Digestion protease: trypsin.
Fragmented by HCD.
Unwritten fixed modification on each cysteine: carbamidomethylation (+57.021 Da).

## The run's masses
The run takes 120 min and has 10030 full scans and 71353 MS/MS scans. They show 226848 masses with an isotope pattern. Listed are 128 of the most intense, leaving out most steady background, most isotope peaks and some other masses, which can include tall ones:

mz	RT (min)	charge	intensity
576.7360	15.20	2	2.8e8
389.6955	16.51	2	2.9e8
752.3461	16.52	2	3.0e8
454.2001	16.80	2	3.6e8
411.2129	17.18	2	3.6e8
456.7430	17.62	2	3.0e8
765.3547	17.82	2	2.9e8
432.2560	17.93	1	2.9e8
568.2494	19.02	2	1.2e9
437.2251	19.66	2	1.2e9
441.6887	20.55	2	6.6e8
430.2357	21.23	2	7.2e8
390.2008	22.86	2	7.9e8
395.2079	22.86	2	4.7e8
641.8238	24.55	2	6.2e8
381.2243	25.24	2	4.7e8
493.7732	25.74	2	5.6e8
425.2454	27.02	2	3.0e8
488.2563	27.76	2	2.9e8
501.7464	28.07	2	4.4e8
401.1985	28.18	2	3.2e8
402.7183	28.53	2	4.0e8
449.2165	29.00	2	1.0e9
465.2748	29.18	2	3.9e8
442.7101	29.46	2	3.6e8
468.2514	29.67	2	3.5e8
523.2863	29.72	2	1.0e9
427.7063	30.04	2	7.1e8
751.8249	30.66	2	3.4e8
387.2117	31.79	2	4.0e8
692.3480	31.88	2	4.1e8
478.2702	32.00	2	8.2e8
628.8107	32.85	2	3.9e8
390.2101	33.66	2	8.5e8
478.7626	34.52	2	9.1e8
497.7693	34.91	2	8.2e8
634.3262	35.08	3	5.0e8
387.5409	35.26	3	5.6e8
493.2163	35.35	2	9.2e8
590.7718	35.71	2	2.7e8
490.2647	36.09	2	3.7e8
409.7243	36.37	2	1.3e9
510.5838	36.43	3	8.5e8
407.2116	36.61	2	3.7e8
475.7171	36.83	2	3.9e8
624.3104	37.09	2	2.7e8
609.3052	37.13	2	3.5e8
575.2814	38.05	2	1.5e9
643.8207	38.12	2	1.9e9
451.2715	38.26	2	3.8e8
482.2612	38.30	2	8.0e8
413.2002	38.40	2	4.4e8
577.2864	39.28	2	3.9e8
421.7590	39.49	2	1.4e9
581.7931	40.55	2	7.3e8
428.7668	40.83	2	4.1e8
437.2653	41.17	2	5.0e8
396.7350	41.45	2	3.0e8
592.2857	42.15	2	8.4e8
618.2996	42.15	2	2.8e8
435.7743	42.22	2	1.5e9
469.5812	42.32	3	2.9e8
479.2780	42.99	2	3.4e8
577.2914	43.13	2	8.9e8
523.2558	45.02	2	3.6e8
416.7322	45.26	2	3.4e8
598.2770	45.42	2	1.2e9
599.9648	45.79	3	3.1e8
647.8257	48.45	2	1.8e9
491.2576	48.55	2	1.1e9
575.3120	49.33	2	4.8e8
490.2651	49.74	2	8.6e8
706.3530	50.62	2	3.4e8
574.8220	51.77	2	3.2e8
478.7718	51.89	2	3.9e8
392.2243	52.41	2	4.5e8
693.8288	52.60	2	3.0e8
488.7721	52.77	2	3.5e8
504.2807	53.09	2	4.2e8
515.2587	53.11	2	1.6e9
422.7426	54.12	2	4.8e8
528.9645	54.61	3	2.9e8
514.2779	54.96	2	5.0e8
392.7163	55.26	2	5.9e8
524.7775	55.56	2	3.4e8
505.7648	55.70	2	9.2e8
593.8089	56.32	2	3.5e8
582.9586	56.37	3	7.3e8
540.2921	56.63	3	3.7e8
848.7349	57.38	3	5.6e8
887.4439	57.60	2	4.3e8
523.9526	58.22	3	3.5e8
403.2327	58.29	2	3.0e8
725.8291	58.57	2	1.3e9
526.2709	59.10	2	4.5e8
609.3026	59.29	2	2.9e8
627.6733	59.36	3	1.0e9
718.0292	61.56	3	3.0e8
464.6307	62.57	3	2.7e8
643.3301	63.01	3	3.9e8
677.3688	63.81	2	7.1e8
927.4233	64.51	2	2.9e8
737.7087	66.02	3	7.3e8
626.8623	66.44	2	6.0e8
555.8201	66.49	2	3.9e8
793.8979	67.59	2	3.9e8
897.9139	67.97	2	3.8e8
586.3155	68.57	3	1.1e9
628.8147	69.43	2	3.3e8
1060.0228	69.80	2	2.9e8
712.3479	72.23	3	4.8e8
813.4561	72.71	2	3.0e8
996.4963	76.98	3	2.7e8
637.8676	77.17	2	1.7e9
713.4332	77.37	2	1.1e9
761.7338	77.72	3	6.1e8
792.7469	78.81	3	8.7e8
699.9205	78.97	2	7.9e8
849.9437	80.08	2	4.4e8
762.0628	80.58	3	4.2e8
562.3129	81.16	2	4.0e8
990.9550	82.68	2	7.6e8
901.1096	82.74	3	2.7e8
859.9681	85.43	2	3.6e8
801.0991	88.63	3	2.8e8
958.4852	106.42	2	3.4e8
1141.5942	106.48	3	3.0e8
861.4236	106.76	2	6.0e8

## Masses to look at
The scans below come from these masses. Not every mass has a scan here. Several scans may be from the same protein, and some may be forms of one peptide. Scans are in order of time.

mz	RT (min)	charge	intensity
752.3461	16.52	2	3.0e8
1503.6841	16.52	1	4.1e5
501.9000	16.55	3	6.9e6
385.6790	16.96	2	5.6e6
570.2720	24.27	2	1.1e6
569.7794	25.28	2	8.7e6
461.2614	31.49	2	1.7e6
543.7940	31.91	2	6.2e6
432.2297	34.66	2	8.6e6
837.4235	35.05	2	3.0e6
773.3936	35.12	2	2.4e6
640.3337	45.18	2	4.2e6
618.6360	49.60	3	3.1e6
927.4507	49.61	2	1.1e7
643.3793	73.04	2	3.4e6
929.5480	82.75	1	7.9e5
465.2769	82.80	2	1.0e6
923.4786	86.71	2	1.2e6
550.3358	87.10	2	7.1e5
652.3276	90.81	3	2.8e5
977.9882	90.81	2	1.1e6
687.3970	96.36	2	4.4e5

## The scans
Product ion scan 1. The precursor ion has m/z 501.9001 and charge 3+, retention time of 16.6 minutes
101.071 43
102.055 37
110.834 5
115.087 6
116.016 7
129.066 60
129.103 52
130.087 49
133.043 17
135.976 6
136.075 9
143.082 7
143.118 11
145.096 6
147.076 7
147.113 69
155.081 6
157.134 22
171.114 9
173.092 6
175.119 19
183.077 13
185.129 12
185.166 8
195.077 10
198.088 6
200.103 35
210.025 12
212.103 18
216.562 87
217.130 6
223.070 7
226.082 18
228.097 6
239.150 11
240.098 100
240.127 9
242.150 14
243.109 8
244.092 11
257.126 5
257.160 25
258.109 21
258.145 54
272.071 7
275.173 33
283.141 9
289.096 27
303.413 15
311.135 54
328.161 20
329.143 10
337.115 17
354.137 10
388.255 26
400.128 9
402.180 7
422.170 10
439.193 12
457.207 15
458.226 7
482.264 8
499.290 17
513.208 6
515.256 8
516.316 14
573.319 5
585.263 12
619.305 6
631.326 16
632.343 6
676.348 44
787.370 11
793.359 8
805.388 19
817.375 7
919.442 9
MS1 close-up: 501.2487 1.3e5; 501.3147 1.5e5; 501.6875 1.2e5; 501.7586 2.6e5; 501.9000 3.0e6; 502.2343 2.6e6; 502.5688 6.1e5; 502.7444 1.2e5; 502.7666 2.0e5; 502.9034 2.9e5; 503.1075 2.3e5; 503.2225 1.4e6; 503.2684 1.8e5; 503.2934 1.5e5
Ranked matches:
* EQAQQNECQIQK [99%]
Assigned peaks: 147.113 [y(1)], 275.173 [y(2)], 388.255 [y(3)], 516.316 [y(4)], 676.348 [y(5)], 805.388 [y(6)], 919.442 [y(7)], 258.109 [b(2)], 329.143 [b(3)], 457.207 [b(4)], 585.263 [b(5)], 129.103 [y(1)-H2O], 130.087 [y(1)-NH3], 257.160 [y(2)-H2O], 258.145 [y(2)-NH3], 499.290 [y(4)-NH3], 787.370 [y(6)-H2O], 240.098 [b(2)-H2O], 311.135 [b(3)-H2O], 439.193 [b(4)-H2O], 102.055 [a(1)], 200.103 [int QA], 226.082 [int NE-H2O], 242.150 [int QI], 243.109 [int QN], 244.092 [int NE], 257.126 [int QQ], 289.096 [int CQ], 328.161 [int QAQ], 402.180 [int CQI], 101.071 [imm(Q)], 133.043 [imm(C(cam))]

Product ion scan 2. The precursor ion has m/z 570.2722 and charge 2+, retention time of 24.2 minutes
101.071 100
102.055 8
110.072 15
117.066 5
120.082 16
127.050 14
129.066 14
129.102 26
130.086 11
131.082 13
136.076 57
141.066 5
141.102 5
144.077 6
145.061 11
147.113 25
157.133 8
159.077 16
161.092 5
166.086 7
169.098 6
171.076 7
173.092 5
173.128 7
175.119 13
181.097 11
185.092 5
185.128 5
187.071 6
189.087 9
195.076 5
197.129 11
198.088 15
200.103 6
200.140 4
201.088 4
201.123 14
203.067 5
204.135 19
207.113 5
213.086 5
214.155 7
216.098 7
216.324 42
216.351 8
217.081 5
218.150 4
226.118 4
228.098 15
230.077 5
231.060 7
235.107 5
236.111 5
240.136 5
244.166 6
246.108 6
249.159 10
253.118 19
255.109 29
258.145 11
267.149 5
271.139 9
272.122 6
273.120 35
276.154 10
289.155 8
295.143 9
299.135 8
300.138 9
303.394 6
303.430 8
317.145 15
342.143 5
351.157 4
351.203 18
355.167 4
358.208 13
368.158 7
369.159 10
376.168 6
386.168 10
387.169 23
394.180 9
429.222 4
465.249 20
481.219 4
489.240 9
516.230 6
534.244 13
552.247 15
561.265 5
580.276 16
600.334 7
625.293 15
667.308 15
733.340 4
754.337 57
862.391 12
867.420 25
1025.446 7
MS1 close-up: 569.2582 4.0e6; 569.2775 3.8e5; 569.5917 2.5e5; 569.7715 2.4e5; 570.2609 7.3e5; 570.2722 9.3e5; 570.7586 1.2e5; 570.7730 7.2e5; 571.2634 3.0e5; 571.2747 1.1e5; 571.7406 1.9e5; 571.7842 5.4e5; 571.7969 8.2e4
Ranked matches:
* GSQISSN[+0.9840]NFGK [90%]
* GSQISSNN[+0.9840]FGK [10%]
Same sequence; the site is what is uncertain.
Assigned peaks under the best match: 147.113 [y(1)], 204.135 [y(2)], 351.203 [y(3)], 465.249 [y(4)], 580.276 [y(5)], 667.308 [y(6)], 754.337 [y(7)], 867.420 [y(8)], 145.061 [b(2)], 273.120 [b(3)], 129.102 [y(1)-H2O], 130.086 [y(1)-NH3], 369.159 [y(7)-NH3^2], 489.240 [y(9)-H2O^2], 127.050 [b(2)-H2O], 255.109 [b(3)-H2O], 117.066 [a(2)], 561.265 [precursor-H2O^2], 101.071 [imm(Q)], 120.082 [imm(F)]

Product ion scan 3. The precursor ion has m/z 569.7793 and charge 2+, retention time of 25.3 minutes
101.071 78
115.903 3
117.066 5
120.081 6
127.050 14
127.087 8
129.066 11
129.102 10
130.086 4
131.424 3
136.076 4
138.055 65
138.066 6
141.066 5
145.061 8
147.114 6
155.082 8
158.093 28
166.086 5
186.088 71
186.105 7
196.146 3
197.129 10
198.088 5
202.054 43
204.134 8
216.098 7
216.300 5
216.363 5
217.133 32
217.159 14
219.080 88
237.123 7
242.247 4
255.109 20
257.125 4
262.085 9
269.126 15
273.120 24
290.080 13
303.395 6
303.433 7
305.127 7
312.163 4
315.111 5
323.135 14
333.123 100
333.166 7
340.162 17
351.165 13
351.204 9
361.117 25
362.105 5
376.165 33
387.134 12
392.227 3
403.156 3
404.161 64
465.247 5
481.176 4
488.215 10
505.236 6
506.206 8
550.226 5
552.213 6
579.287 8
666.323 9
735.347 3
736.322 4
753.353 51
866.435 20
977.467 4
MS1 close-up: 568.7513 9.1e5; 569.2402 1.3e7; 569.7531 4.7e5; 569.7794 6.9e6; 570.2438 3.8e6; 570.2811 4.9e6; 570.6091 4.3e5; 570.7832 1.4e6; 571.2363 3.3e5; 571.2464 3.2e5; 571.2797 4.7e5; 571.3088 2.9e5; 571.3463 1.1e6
Against scan 2, this peptide measures about 0.99 Da lighter. The peaks in common include scan 2's b(2), b(3), y(1), y(2), y(3) and y(4). Shifted by that mass: that scan's y(5) to 579.287, y(6) to 666.323, y(7) to 753.353, y(8) to 866.435.
Ranked matches:
* GSQISSNNFGK [99%]
Assigned peaks: 147.114 [y(1)], 204.134 [y(2)], 351.204 [y(3)], 465.247 [y(4)], 579.287 [y(5)], 666.323 [y(6)], 753.353 [y(7)], 866.435 [y(8)], 145.061 [b(2)], 273.120 [b(3)], 129.102 [y(1)-H2O], 130.086 [y(1)-NH3], 735.347 [y(7)-H2O], 736.322 [y(7)-NH3], 977.467 [y(9)-NH3], 127.050 [b(2)-H2O], 255.109 [b(3)-H2O], 117.066 [a(2)], 101.071 [imm(Q)], 120.081 [imm(F)]

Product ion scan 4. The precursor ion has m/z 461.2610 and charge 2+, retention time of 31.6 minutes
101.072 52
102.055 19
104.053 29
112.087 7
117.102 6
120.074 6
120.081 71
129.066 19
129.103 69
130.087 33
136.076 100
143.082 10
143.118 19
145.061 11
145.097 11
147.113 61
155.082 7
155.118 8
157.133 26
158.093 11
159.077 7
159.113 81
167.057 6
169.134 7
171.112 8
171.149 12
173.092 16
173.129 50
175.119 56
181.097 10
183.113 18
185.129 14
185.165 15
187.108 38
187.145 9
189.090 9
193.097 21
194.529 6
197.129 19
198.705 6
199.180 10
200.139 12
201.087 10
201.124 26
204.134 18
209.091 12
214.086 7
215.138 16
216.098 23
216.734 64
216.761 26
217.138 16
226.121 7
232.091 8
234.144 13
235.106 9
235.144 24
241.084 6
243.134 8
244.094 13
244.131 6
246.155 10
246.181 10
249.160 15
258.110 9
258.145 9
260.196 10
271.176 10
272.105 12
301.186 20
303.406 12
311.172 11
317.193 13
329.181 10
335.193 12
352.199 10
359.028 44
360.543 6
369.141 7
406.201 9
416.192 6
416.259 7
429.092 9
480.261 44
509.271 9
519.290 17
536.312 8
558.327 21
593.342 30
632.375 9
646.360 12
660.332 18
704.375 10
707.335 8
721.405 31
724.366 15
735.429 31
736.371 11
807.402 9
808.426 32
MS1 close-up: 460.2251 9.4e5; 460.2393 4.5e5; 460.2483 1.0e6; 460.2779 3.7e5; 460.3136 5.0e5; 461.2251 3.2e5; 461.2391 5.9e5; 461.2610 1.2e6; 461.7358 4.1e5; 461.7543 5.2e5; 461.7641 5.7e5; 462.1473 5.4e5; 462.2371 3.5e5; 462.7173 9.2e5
Ranked matches:
* LSQIYAAR [99%]
Assigned peaks: 175.119 [y(1)], 246.155 [y(2)], 317.193 [y(3)], 480.261 [y(4)], 593.342 [y(5)], 721.405 [y(6)], 808.426 [y(7)], 201.124 [b(2)], 329.181 [b(3)], 158.093 [y(1)-NH3], 704.375 [y(6)-NH3], 183.113 [b(2)-H2O], 311.172 [b(3)-H2O], 173.129 [a(2)], 301.186 [a(3)], 101.072 [imm(Q)], 112.087 [imm(R-NH3)], 136.076 [imm(Y)]

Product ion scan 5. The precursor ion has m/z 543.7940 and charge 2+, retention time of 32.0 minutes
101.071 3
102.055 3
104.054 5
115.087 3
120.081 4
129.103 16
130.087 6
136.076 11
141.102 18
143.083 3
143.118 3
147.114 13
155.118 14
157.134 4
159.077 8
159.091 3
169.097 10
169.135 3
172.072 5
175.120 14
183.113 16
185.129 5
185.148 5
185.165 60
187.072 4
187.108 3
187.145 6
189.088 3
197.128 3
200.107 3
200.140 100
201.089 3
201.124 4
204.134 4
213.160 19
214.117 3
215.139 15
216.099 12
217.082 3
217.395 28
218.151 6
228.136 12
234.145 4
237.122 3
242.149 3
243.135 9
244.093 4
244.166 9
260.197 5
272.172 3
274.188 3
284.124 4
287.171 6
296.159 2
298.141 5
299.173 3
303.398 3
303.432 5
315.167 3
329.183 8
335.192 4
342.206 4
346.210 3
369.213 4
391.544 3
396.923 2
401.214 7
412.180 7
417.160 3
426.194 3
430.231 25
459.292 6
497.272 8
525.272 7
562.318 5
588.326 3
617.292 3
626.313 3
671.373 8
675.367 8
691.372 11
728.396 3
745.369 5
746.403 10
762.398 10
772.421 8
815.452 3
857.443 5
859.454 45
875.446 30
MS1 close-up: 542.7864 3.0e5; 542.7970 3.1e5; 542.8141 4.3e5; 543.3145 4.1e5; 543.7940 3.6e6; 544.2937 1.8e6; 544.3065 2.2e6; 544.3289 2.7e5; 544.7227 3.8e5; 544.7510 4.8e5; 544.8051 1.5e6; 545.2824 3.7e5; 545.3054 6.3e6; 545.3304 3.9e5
Ranked matches:
* NIPAENITSK [99%]
Assigned peaks: 147.114 [y(1)], 234.145 [y(2)], 335.192 [y(3)], 562.318 [y(5)], 691.372 [y(6)], 762.398 [y(7)], 859.454 [y(8)], 430.231 [y(8)^2], 228.136 [b(2)], 525.272 [b(5)], 129.103 [y(1)-H2O], 130.087 [y(1)-NH3], 745.369 [y(7)-NH3], 200.140 [a(2)], 497.272 [a(5)], 298.141 [int PAE], 329.183 [int NIT], 626.313 [int PAENIT], 102.055 [imm(E)]
Looks chimeric with: VIEASEIQAK/2 at m/z 544.30, with 213.160 [b(2)], 218.151 [y(2)], 342.206 [b(3)], 346.210 [y(3)], 459.292 [y(4)], 675.367 [y(6)], 746.403 [y(7)], 875.446 [y(8)]

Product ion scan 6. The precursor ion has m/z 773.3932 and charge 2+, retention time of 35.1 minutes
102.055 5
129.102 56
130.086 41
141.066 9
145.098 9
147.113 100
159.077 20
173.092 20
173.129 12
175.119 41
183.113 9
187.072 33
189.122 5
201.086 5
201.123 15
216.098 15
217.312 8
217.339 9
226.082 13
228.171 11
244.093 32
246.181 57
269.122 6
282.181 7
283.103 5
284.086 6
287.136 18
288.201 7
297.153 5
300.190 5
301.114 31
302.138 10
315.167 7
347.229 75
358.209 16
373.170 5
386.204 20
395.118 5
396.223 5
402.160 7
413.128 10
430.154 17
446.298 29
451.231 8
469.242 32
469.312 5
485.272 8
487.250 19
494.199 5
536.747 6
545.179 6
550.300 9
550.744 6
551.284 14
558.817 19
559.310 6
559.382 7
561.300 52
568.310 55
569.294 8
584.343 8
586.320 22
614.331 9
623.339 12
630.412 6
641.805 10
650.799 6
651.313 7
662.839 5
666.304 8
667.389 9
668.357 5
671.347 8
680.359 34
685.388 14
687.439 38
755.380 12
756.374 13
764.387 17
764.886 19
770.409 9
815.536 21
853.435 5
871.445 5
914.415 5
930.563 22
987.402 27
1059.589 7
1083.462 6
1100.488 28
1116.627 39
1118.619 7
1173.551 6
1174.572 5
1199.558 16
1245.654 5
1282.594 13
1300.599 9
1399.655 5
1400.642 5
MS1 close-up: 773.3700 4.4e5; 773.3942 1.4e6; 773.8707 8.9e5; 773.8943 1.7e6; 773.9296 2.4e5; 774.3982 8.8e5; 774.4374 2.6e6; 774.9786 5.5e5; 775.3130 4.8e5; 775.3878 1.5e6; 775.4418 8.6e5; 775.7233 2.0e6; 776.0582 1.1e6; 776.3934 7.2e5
Ranked matches:
* GENEGEDKGAIVTVK [99%]
Assigned peaks: 147.113 [y(1)], 246.181 [y(2)], 347.229 [y(3)], 446.298 [y(4)], 559.382 [y(5)], 630.412 [y(6)], 687.439 [y(7)], 815.536 [y(8)], 930.563 [y(9)], 1116.627 [y(11)], 558.817 [y(11)^2], 623.339 [y(12)^2], 680.359 [y(13)^2], 187.072 [b(2)], 301.114 [b(3)], 430.154 [b(4)], 987.402 [b(10)], 1100.488 [b(11)], 550.744 [b(11)^2], 1199.558 [b(12)], 1300.599 [b(13)], 650.799 [b(13)^2], 129.102 [y(1)-H2O], 130.086 [y(1)-NH3], 228.171 [y(2)-H2O], 550.300 [y(11)-NH3^2], 614.331 [y(12)-H2O^2], 283.103 [b(3)-H2O], 284.086 [b(3)-NH3], 413.128 [b(4)-NH3], 1083.462 [b(11)-NH3], 1282.594 [b(13)-H2O], 641.805 [b(13)-H2O^2], 159.077 [a(2)], 402.160 [a(4)], 764.387 [precursor-H2O^2], 173.129 [int VT-CO], 183.113 [int VT-H2O], 201.123 [int VT], 216.098 [int EN-CO], 226.082 [int EN-H2O], 244.093 [int EN], 282.181 [int VTV-H2O], 300.190 [int VTV], 373.170 [int EDK], 102.055 [imm(E)], 764.886 [precursor-H2O^2+i]

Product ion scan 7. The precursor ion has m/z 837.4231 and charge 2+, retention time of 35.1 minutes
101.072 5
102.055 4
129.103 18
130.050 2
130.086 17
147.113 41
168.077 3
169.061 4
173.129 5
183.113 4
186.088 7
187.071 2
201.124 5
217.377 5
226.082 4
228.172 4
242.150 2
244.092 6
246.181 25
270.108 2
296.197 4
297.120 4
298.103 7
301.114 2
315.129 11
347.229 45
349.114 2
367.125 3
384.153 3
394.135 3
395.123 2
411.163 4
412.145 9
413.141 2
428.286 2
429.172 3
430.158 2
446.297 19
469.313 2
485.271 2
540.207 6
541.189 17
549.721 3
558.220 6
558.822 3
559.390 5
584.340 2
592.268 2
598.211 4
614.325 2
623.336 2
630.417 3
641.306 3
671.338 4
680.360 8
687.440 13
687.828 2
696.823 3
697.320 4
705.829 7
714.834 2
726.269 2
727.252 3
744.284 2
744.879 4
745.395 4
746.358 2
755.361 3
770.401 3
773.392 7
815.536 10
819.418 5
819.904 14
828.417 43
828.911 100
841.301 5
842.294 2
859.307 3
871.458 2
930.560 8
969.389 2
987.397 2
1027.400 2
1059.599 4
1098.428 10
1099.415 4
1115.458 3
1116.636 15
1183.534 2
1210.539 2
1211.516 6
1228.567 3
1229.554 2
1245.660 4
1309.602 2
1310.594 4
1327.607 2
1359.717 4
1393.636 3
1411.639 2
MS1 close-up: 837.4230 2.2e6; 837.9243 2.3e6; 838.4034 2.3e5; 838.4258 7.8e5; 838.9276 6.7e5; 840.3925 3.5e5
Against scan 6, the neutral mass is about 128.06 Da heavier. The peaks in common include scan 6's y(6), y(7), y(8), y(9), y(11), y(11)^2, y(12)^2 and y(13)^2. Shifted by that mass: that scan's b(2) to 315.129 (b(3) here), b(3) to 429.172 (b(4) here), b(4) to 558.220 (b(5) here), b(10) to 1115.458 (b(11) here), b(12) to 1327.607 (b(13) here).
Ranked matches:
* QGENEGEDKGAIVTVK [99%]
Assigned peaks: 147.113 [y(1)], 246.181 [y(2)], 347.229 [y(3)], 446.297 [y(4)], 559.390 [y(5)], 630.417 [y(6)], 687.440 [y(7)], 815.536 [y(8)], 930.560 [y(9)], 1059.599 [y(10)], 1116.636 [y(11)], 558.822 [y(11)^2], 1245.660 [y(12)], 623.336 [y(12)^2], 1359.717 [y(13)], 680.360 [y(13)^2], 744.879 [y(14)^2], 773.392 [y(15)^2], 186.088 [b(2)], 315.129 [b(3)], 429.172 [b(4)], 558.220 [b(5)], 744.284 [b(7)], 859.307 [b(8)], 987.397 [b(9)], 1115.458 [b(11)], 1327.607 [b(13)], 714.834 [b(14)^2], 129.103 [y(1)-H2O], 130.086 [y(1)-NH3], 228.172 [y(2)-H2O], 428.286 [y(4)-H2O], 614.325 [y(12)-H2O^2], 168.077 [b(2)-H2O], 169.061 [b(2)-NH3], 297.120 [b(3)-H2O], 298.103 [b(3)-NH3], 411.163 [b(4)-H2O], 412.145 [b(4)-NH3], 540.207 [b(5)-H2O], 541.189 [b(5)-NH3], 598.211 [b(6)-NH3], 726.269 [b(7)-H2O], 727.252 [b(7)-NH3], 841.301 [b(8)-H2O], 842.294 [b(8)-NH3], 969.389 [b(9)-H2O], 1027.400 [b(10)-NH3], 1098.428 [b(11)-NH3], 549.721 [b(11)-NH3^2], 1210.539 [b(12)-H2O], 1211.516 [b(12)-NH3], 1309.602 [b(13)-H2O], 1310.594 [b(13)-NH3], 1411.639 [b(14)-NH3], 705.829 [b(14)-H2O^2], 755.361 [b(15)-H2O^2], 101.072 [a(1)], 828.417 [precursor-H2O^2], 828.911 [precursor-NH3^2], 173.129 [int VT-CO], 183.113 [int VT-H2O], 187.071 [int GE], 201.124 [int VT], 226.082 [int EN-H2O], 242.150 [int GAI], 244.092 [int EN], 301.114 [int GEN], 430.158 [int GENE], 102.055 [imm(E)]

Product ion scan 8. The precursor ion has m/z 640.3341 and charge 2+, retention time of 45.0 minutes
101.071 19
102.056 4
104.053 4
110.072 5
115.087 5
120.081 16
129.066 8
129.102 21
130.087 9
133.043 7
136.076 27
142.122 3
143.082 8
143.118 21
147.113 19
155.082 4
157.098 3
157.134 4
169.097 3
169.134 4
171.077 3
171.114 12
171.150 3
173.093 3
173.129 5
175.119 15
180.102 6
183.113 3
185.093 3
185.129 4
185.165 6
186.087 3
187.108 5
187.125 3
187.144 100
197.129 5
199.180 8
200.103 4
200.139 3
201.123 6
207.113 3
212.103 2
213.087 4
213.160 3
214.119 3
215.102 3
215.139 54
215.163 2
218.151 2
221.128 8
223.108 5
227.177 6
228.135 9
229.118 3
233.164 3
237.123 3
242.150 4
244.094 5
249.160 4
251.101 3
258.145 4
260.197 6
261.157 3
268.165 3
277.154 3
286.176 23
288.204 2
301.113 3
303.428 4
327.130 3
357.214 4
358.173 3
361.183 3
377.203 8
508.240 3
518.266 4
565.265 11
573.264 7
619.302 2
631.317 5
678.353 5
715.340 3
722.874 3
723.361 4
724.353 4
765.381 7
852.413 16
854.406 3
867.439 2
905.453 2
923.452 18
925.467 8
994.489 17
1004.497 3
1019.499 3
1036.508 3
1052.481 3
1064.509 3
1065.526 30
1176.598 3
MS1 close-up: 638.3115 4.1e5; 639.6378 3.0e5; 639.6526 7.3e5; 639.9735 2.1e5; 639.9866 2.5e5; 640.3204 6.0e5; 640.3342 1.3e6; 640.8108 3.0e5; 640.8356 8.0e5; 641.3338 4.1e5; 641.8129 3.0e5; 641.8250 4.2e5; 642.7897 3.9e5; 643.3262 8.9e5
Ranked matches:
* TLAAASSLGM[+15.9949]AE[+14.0157]K [85%]
Assigned peaks: 147.113 [y(1)], 508.240 [y(4)], 565.265 [y(5)], 678.353 [y(6)], 765.381 [y(7)], 852.413 [y(8)], 923.452 [y(9)], 994.489 [y(10)], 1065.526 [y(11)], 215.139 [b(2)], 286.176 [b(3)], 357.214 [b(4)], 129.102 [y(1)-H2O], 130.087 [y(1)-NH3], 197.129 [b(2)-H2O], 268.165 [b(3)-H2O], 187.144 [a(2)], 115.087 [int AA-CO], 143.082 [int AA], 143.118 [int LG-CO], 157.134 [int LA-CO], 171.114 [int LG], 173.129 [int SL-CO], 183.113 [int SL-H2O], 185.129 [int LA], 187.108 [int AE[+14.0157]-CO], 201.123 [int SL], 214.119 [int AAA], 215.102 [int AE[+14.0157]], 258.145 [int SLG], 104.053 [imm(M)]

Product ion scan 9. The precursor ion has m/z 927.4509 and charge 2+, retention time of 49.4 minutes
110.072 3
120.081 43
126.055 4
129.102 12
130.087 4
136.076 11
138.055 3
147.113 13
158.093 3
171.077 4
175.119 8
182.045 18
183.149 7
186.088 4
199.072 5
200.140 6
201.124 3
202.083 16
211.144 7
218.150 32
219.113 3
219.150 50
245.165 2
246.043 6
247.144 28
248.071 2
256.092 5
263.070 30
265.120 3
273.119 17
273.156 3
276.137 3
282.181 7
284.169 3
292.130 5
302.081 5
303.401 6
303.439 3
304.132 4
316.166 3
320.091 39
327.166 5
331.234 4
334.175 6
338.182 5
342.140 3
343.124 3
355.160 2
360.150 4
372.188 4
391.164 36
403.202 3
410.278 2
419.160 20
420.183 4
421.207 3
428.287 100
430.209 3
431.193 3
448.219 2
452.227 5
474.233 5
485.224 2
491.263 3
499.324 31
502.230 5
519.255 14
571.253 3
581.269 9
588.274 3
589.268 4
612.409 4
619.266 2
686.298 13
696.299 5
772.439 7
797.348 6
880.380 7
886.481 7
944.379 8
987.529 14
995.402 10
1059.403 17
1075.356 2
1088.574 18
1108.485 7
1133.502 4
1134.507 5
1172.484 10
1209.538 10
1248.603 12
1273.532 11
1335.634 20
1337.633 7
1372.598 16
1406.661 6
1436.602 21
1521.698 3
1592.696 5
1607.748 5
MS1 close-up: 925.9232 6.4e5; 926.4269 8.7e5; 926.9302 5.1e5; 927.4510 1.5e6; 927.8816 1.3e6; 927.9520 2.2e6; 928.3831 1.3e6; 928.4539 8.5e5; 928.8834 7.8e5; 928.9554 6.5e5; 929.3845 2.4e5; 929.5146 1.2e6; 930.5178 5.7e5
Ranked matches:
* FVSNASCTTNCLAPIAK [99%]
Assigned peaks: 147.113 [y(1)], 218.150 [y(2)], 331.234 [y(3)], 428.287 [y(4)], 499.324 [y(5)], 612.409 [y(6)], 772.439 [y(7)], 886.481 [y(8)], 987.529 [y(9)], 1088.574 [y(10)], 1248.603 [y(11)], 1335.634 [y(12)], 1406.661 [y(13)], 1607.748 [y(15)], 247.144 [b(2)], 334.175 [b(3)], 448.219 [b(4)], 519.255 [b(5)], 129.102 [y(1)-H2O], 130.087 [y(1)-NH3], 200.140 [y(2)-H2O], 201.124 [y(2)-NH3], 410.278 [y(4)-H2O], 316.166 [b(3)-H2O], 430.209 [b(4)-H2O], 431.193 [b(4)-NH3], 502.230 [b(5)-NH3], 588.274 [b(6)-H2O], 219.150 [a(2)], 491.263 [a(5)], 158.093 [int NA-CO], 183.149 [int PI-CO], 186.088 [int NA], 202.083 [int SN], 211.144 [int PI], 248.071 [int SC], 273.119 [int SNA], 282.181 [int LAP], 360.150 [int SNAS], 372.188 [int VSNA], 120.081 [imm(F)]

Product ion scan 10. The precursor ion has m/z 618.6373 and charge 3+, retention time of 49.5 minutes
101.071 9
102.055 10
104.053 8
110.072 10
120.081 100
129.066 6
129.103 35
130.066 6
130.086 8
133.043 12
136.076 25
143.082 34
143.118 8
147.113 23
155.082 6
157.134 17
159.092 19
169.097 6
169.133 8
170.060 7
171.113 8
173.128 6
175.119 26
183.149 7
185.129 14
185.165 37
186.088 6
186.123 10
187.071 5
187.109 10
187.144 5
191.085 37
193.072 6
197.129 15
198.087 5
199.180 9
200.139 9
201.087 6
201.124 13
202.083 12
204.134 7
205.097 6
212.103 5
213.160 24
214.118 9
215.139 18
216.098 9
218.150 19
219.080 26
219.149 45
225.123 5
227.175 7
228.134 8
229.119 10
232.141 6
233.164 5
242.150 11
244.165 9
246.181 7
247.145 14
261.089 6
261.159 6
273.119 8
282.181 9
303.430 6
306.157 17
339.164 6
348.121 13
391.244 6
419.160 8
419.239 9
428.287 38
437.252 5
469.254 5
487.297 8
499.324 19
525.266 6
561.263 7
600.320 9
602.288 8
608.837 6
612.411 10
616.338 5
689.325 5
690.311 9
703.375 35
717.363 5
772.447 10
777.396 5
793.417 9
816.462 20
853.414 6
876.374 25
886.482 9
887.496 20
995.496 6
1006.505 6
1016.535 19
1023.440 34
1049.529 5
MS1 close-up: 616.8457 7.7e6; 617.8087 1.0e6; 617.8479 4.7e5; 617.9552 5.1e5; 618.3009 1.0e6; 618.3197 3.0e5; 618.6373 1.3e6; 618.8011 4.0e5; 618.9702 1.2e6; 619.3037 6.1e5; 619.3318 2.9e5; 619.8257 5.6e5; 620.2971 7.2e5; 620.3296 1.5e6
Same neutral mass as scan 9, at another charge and at about the same time. Recurring here: scan 9's b(2), y(1), y(2), y(4), y(5), y(6), y(7) and y(8).
Ranked matches:
* FVSNASCTTNCLAPIAK [99%]
Assigned peaks: 147.113 [y(1)], 218.150 [y(2)], 428.287 [y(4)], 499.324 [y(5)], 612.411 [y(6)], 772.447 [y(7)], 886.482 [y(8)], 247.145 [b(2)], 129.103 [y(1)-H2O], 130.086 [y(1)-NH3], 200.139 [y(2)-H2O], 201.124 [y(2)-NH3], 219.149 [a(2)], 273.119 [int SNA], 282.181 [int LAP], 120.081 [imm(F)], 133.043 [imm(C(cam))]

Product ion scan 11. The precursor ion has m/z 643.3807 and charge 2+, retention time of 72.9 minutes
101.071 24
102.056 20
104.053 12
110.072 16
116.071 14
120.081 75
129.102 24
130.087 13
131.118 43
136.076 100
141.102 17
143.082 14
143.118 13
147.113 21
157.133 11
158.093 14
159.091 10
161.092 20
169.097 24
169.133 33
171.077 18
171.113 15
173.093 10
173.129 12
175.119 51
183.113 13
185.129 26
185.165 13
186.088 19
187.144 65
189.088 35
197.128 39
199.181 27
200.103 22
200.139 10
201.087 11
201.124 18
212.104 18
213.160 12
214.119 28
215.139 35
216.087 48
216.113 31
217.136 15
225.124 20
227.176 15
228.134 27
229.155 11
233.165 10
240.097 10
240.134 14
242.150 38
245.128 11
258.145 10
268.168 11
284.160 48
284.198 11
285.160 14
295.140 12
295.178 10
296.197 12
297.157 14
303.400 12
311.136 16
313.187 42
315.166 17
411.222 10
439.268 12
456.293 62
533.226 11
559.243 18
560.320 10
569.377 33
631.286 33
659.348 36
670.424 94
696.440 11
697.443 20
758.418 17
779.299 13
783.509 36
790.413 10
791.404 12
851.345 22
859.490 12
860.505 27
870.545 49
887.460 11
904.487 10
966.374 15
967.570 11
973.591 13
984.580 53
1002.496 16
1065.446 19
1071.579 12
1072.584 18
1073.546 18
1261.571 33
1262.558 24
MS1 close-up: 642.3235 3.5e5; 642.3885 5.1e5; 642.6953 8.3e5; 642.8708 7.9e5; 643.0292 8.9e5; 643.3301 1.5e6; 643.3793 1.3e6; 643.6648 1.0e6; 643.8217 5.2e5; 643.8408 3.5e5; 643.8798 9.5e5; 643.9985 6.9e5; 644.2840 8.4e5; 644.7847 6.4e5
Ranked matches:
* STLNSLTLPALR [99%]
Assigned peaks: 175.119 [y(1)], 456.293 [y(4)], 569.377 [y(5)], 670.424 [y(6)], 783.509 [y(7)], 870.545 [y(8)], 984.580 [y(9)], 189.088 [b(2)], 158.093 [y(1)-NH3], 439.268 [y(4)-NH3], 171.077 [b(2)-H2O], 284.160 [b(3)-H2O], 161.092 [a(2)], 297.157 [int LNS-H2O], 315.166 [int LNS]

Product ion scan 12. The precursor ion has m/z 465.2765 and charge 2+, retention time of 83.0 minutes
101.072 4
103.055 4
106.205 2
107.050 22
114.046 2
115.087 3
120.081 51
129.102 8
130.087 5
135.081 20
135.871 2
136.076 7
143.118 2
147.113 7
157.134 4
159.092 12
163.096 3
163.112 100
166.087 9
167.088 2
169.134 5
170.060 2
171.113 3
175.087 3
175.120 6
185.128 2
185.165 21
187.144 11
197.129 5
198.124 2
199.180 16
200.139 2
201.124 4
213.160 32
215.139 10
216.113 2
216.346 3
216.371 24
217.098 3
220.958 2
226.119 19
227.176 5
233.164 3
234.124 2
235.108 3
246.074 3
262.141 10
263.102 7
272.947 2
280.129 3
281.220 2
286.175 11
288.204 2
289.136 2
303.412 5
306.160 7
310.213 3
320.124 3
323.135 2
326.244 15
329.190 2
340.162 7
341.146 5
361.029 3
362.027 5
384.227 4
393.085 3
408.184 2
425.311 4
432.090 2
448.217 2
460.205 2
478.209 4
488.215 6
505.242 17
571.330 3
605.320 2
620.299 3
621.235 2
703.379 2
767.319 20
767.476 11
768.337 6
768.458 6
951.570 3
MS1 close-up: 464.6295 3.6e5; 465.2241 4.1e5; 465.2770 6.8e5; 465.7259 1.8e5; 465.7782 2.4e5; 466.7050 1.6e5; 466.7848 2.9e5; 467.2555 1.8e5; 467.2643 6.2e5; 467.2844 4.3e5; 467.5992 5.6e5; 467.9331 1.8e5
Ranked matches:
* VLIVPQNF [99%]
Assigned peaks: 166.087 [y(1)], 280.129 [y(2)], 408.184 [y(3)], 505.242 [y(4)], 213.160 [b(2)], 326.244 [b(3)], 425.311 [b(4)], 263.102 [y(2)-NH3], 488.215 [y(4)-NH3], 185.165 [a(2)], 310.213 [int IVP], 340.162 [int PQN], 101.072 [imm(Q)], 120.081 [imm(F)], 167.088 [y(1)+i]

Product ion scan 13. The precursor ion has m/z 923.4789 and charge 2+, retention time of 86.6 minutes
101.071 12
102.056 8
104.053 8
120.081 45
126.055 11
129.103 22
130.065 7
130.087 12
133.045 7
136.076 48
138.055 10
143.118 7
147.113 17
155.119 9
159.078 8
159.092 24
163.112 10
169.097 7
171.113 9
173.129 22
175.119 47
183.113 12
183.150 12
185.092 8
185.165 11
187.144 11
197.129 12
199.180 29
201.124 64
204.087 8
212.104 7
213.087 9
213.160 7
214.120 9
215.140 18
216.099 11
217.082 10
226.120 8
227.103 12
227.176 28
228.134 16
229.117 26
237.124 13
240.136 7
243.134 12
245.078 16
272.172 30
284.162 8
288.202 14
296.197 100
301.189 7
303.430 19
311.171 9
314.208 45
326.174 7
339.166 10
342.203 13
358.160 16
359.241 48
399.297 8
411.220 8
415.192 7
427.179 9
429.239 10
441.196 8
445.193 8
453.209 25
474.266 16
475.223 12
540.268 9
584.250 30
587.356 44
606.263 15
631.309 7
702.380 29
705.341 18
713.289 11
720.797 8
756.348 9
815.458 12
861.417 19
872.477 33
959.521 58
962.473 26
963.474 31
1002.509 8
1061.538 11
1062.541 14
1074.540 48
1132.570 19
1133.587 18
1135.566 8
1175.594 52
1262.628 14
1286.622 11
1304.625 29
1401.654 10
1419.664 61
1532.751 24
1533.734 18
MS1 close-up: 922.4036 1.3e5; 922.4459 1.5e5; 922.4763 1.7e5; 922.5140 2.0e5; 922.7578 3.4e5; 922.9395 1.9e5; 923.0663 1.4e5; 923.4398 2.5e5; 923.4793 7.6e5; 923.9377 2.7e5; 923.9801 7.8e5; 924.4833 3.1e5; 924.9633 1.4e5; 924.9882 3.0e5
Ranked matches:
* LSILDETDSGLDIDALR [99%]
Assigned peaks: 175.119 [y(1)], 288.202 [y(2)], 359.241 [y(3)], 474.266 [y(4)], 587.356 [y(5)], 702.380 [y(6)], 815.458 [y(7)], 872.477 [y(8)], 959.521 [y(9)], 1074.540 [y(10)], 1175.594 [y(11)], 1304.625 [y(12)], 1419.664 [y(13)], 1532.751 [y(14)], 201.124 [b(2)], 314.208 [b(3)], 1286.622 [y(12)-H2O], 1401.654 [y(13)-H2O], 183.113 [b(2)-H2O], 296.197 [b(3)-H2O], 173.129 [a(2)], 143.118 [int GL-CO], 171.113 [int GL], 199.180 [int IL-CO], 217.082 [int TD], 227.176 [int IL], 229.117 [int LD], 245.078 [int DE], 342.203 [int ILD], 358.160 [int LDE], 102.056 [imm(E)]

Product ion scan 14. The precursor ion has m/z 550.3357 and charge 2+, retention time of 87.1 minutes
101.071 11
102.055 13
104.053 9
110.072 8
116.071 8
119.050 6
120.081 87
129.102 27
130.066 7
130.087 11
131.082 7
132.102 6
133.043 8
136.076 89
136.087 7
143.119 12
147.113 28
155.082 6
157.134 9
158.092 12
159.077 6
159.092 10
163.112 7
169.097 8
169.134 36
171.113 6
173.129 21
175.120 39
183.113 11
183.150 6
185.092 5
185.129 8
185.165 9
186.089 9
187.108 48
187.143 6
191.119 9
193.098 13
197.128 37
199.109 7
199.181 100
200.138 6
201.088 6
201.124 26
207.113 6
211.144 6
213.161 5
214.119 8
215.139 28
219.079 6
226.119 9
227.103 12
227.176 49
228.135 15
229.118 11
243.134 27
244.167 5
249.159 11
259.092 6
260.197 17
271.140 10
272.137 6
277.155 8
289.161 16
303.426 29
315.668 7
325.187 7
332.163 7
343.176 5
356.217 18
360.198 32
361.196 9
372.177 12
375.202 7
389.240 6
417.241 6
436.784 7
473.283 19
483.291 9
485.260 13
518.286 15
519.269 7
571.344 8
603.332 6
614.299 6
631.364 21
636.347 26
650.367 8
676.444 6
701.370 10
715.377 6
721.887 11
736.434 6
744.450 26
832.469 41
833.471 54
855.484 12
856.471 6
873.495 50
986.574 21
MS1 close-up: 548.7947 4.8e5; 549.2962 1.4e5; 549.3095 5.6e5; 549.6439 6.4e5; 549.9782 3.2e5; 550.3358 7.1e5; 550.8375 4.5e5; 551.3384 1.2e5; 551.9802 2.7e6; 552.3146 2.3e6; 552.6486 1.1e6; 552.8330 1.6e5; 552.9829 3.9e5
Ranked matches:
* LLELLEELK [99%]
Assigned peaks: 147.113 [y(1)], 260.197 [y(2)], 389.240 [y(3)], 518.286 [y(4)], 631.364 [y(5)], 744.450 [y(6)], 873.495 [y(7)], 986.574 [y(8)], 227.176 [b(2)], 356.217 [b(3)], 129.102 [y(1)-H2O], 130.087 [y(1)-NH3], 855.484 [y(7)-H2O], 856.471 [y(7)-NH3], 199.181 [a(2)], 372.177 [int LEE], 485.260 [int ELLE], 102.055 [imm(E)]
Looks chimeric with: VNGVLM[+15.9949]ALPVYLAGGR/3 at m/z 549.31, with 175.120 [y(1)], 214.119 [b(2)], 271.140 [b(3)], 289.161 [y(3)], 360.198 [y(4)], 473.283 [y(5)], 483.291 [b(5)], 636.347 [y(6)], 701.370 [b(7)], 832.469 [y(8)]

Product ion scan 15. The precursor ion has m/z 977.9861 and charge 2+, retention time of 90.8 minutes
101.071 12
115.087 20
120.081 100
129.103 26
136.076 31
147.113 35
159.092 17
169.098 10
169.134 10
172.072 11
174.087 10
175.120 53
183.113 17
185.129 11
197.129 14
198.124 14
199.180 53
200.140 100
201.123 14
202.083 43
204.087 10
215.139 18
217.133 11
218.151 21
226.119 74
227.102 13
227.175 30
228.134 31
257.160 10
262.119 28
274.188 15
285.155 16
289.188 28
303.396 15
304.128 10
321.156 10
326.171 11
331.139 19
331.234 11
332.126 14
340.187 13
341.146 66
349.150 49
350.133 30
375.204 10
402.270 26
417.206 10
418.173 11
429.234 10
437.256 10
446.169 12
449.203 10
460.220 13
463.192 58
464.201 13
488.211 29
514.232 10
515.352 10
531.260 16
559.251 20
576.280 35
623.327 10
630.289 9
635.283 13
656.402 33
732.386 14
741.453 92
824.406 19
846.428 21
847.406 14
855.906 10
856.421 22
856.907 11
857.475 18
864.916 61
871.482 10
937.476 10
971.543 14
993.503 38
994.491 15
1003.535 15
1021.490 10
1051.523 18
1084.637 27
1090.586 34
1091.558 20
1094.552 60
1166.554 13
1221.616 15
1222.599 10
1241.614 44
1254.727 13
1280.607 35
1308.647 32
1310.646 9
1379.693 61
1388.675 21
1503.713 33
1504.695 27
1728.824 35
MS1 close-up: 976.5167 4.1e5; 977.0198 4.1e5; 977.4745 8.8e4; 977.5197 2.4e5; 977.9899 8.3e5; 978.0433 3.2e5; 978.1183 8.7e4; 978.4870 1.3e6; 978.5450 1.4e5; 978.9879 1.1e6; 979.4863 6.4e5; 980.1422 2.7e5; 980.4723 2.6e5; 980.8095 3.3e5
Ranked matches:
* LISDFVNDNLSNWYVR [99%]
Assigned peaks: 175.120 [y(1)], 274.188 [y(2)], 437.256 [y(3)], 623.327 [y(4)], 824.406 [y(6)], 937.476 [y(7)], 1051.523 [y(8)], 1166.554 [y(9)], 1280.607 [y(10)], 1379.693 [y(11)], 1728.824 [y(14)], 864.916 [y(14)^2], 227.175 [b(2)], 429.234 [b(4)], 257.160 [y(2)-NH3], 855.906 [y(14)-H2O^2], 199.180 [a(2)], 332.126 [int SDF-H2O], 350.133 [int SDF], 449.203 [int SDFV], 120.081 [imm(F)], 136.076 [imm(Y)], 159.092 [imm(W)]
Looks chimeric with: NIPQDFFTFNSEEIVR/2 at m/z 978.48, with 228.134 [b(2)], 732.386 [y(6)], 846.428 [y(7)], 993.503 [y(8)], 1094.552 [y(9)], 1241.614 [y(10)], 1503.713 [y(12)]

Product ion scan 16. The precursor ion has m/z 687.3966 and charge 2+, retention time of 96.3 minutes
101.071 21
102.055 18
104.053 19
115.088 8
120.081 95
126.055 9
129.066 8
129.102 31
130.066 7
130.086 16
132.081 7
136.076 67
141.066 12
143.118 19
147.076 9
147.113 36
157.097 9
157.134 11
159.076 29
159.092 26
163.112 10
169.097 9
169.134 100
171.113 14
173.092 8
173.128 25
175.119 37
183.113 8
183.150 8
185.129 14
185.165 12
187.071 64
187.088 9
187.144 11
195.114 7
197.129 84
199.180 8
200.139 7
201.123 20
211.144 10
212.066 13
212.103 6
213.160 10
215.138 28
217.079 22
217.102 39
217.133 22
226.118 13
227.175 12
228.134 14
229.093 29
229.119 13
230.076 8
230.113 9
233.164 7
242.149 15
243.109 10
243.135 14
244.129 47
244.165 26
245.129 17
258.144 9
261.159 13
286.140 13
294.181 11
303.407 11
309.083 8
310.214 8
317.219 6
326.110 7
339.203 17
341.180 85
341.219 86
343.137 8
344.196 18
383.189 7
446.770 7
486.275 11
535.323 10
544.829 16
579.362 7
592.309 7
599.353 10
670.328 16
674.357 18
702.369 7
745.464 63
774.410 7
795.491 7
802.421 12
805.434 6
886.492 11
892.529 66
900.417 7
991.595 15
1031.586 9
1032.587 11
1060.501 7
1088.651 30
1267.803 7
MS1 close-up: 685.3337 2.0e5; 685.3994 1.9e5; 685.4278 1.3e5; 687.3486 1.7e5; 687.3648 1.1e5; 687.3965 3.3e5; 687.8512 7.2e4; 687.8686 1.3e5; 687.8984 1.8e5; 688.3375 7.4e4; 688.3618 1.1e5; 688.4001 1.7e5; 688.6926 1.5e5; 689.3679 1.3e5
Ranked matches:
* GEVPVFPIQIFK [99%]
Assigned peaks: 147.113 [y(1)], 294.181 [y(2)], 535.323 [y(4)], 745.464 [y(6)], 892.529 [y(7)], 446.770 [y(7)^2], 991.595 [y(8)], 1088.651 [y(9)], 544.829 [y(9)^2], 187.071 [b(2)], 286.140 [b(3)], 383.189 [b(4)], 129.102 [y(1)-H2O], 130.086 [y(1)-NH3], 159.076 [a(2)], 258.144 [a(3)], 339.203 [int PIQ], 344.196 [int PVF], 486.275 [int FPIQ], 599.353 [int PIQIF], 101.071 [imm(Q)], 102.055 [imm(E)], 120.081 [imm(F)]

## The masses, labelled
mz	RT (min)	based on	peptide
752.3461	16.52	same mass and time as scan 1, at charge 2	EQAQQNECQIQK
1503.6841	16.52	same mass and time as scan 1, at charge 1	EQAQQNECQIQK
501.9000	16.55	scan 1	EQAQQNECQIQK
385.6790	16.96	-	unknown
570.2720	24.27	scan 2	GSQISSN[+0.9840]NFGK (site uncertain)
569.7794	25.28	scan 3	GSQISSNNFGK
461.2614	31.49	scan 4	LSQIYAAR
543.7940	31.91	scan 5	NIPAENITSK
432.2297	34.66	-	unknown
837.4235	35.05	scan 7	QGENEGEDKGAIVTVK
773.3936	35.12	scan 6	GENEGEDKGAIVTVK
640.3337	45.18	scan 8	TLAAASSLGM[+15.9949]AE[+14.0157]K
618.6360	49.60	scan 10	FVSNASCTTNCLAPIAK
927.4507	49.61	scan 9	FVSNASCTTNCLAPIAK
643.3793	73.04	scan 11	STLNSLTLPALR
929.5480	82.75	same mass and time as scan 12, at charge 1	VLIVPQNF
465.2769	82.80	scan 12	VLIVPQNF
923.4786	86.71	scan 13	LSILDETDSGLDIDALR
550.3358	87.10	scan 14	LLELLEELK
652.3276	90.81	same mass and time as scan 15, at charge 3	LISDFVNDNLSNWYVR
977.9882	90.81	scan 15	LISDFVNDNLSNWYVR
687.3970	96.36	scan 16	GEVPVFPIQIFK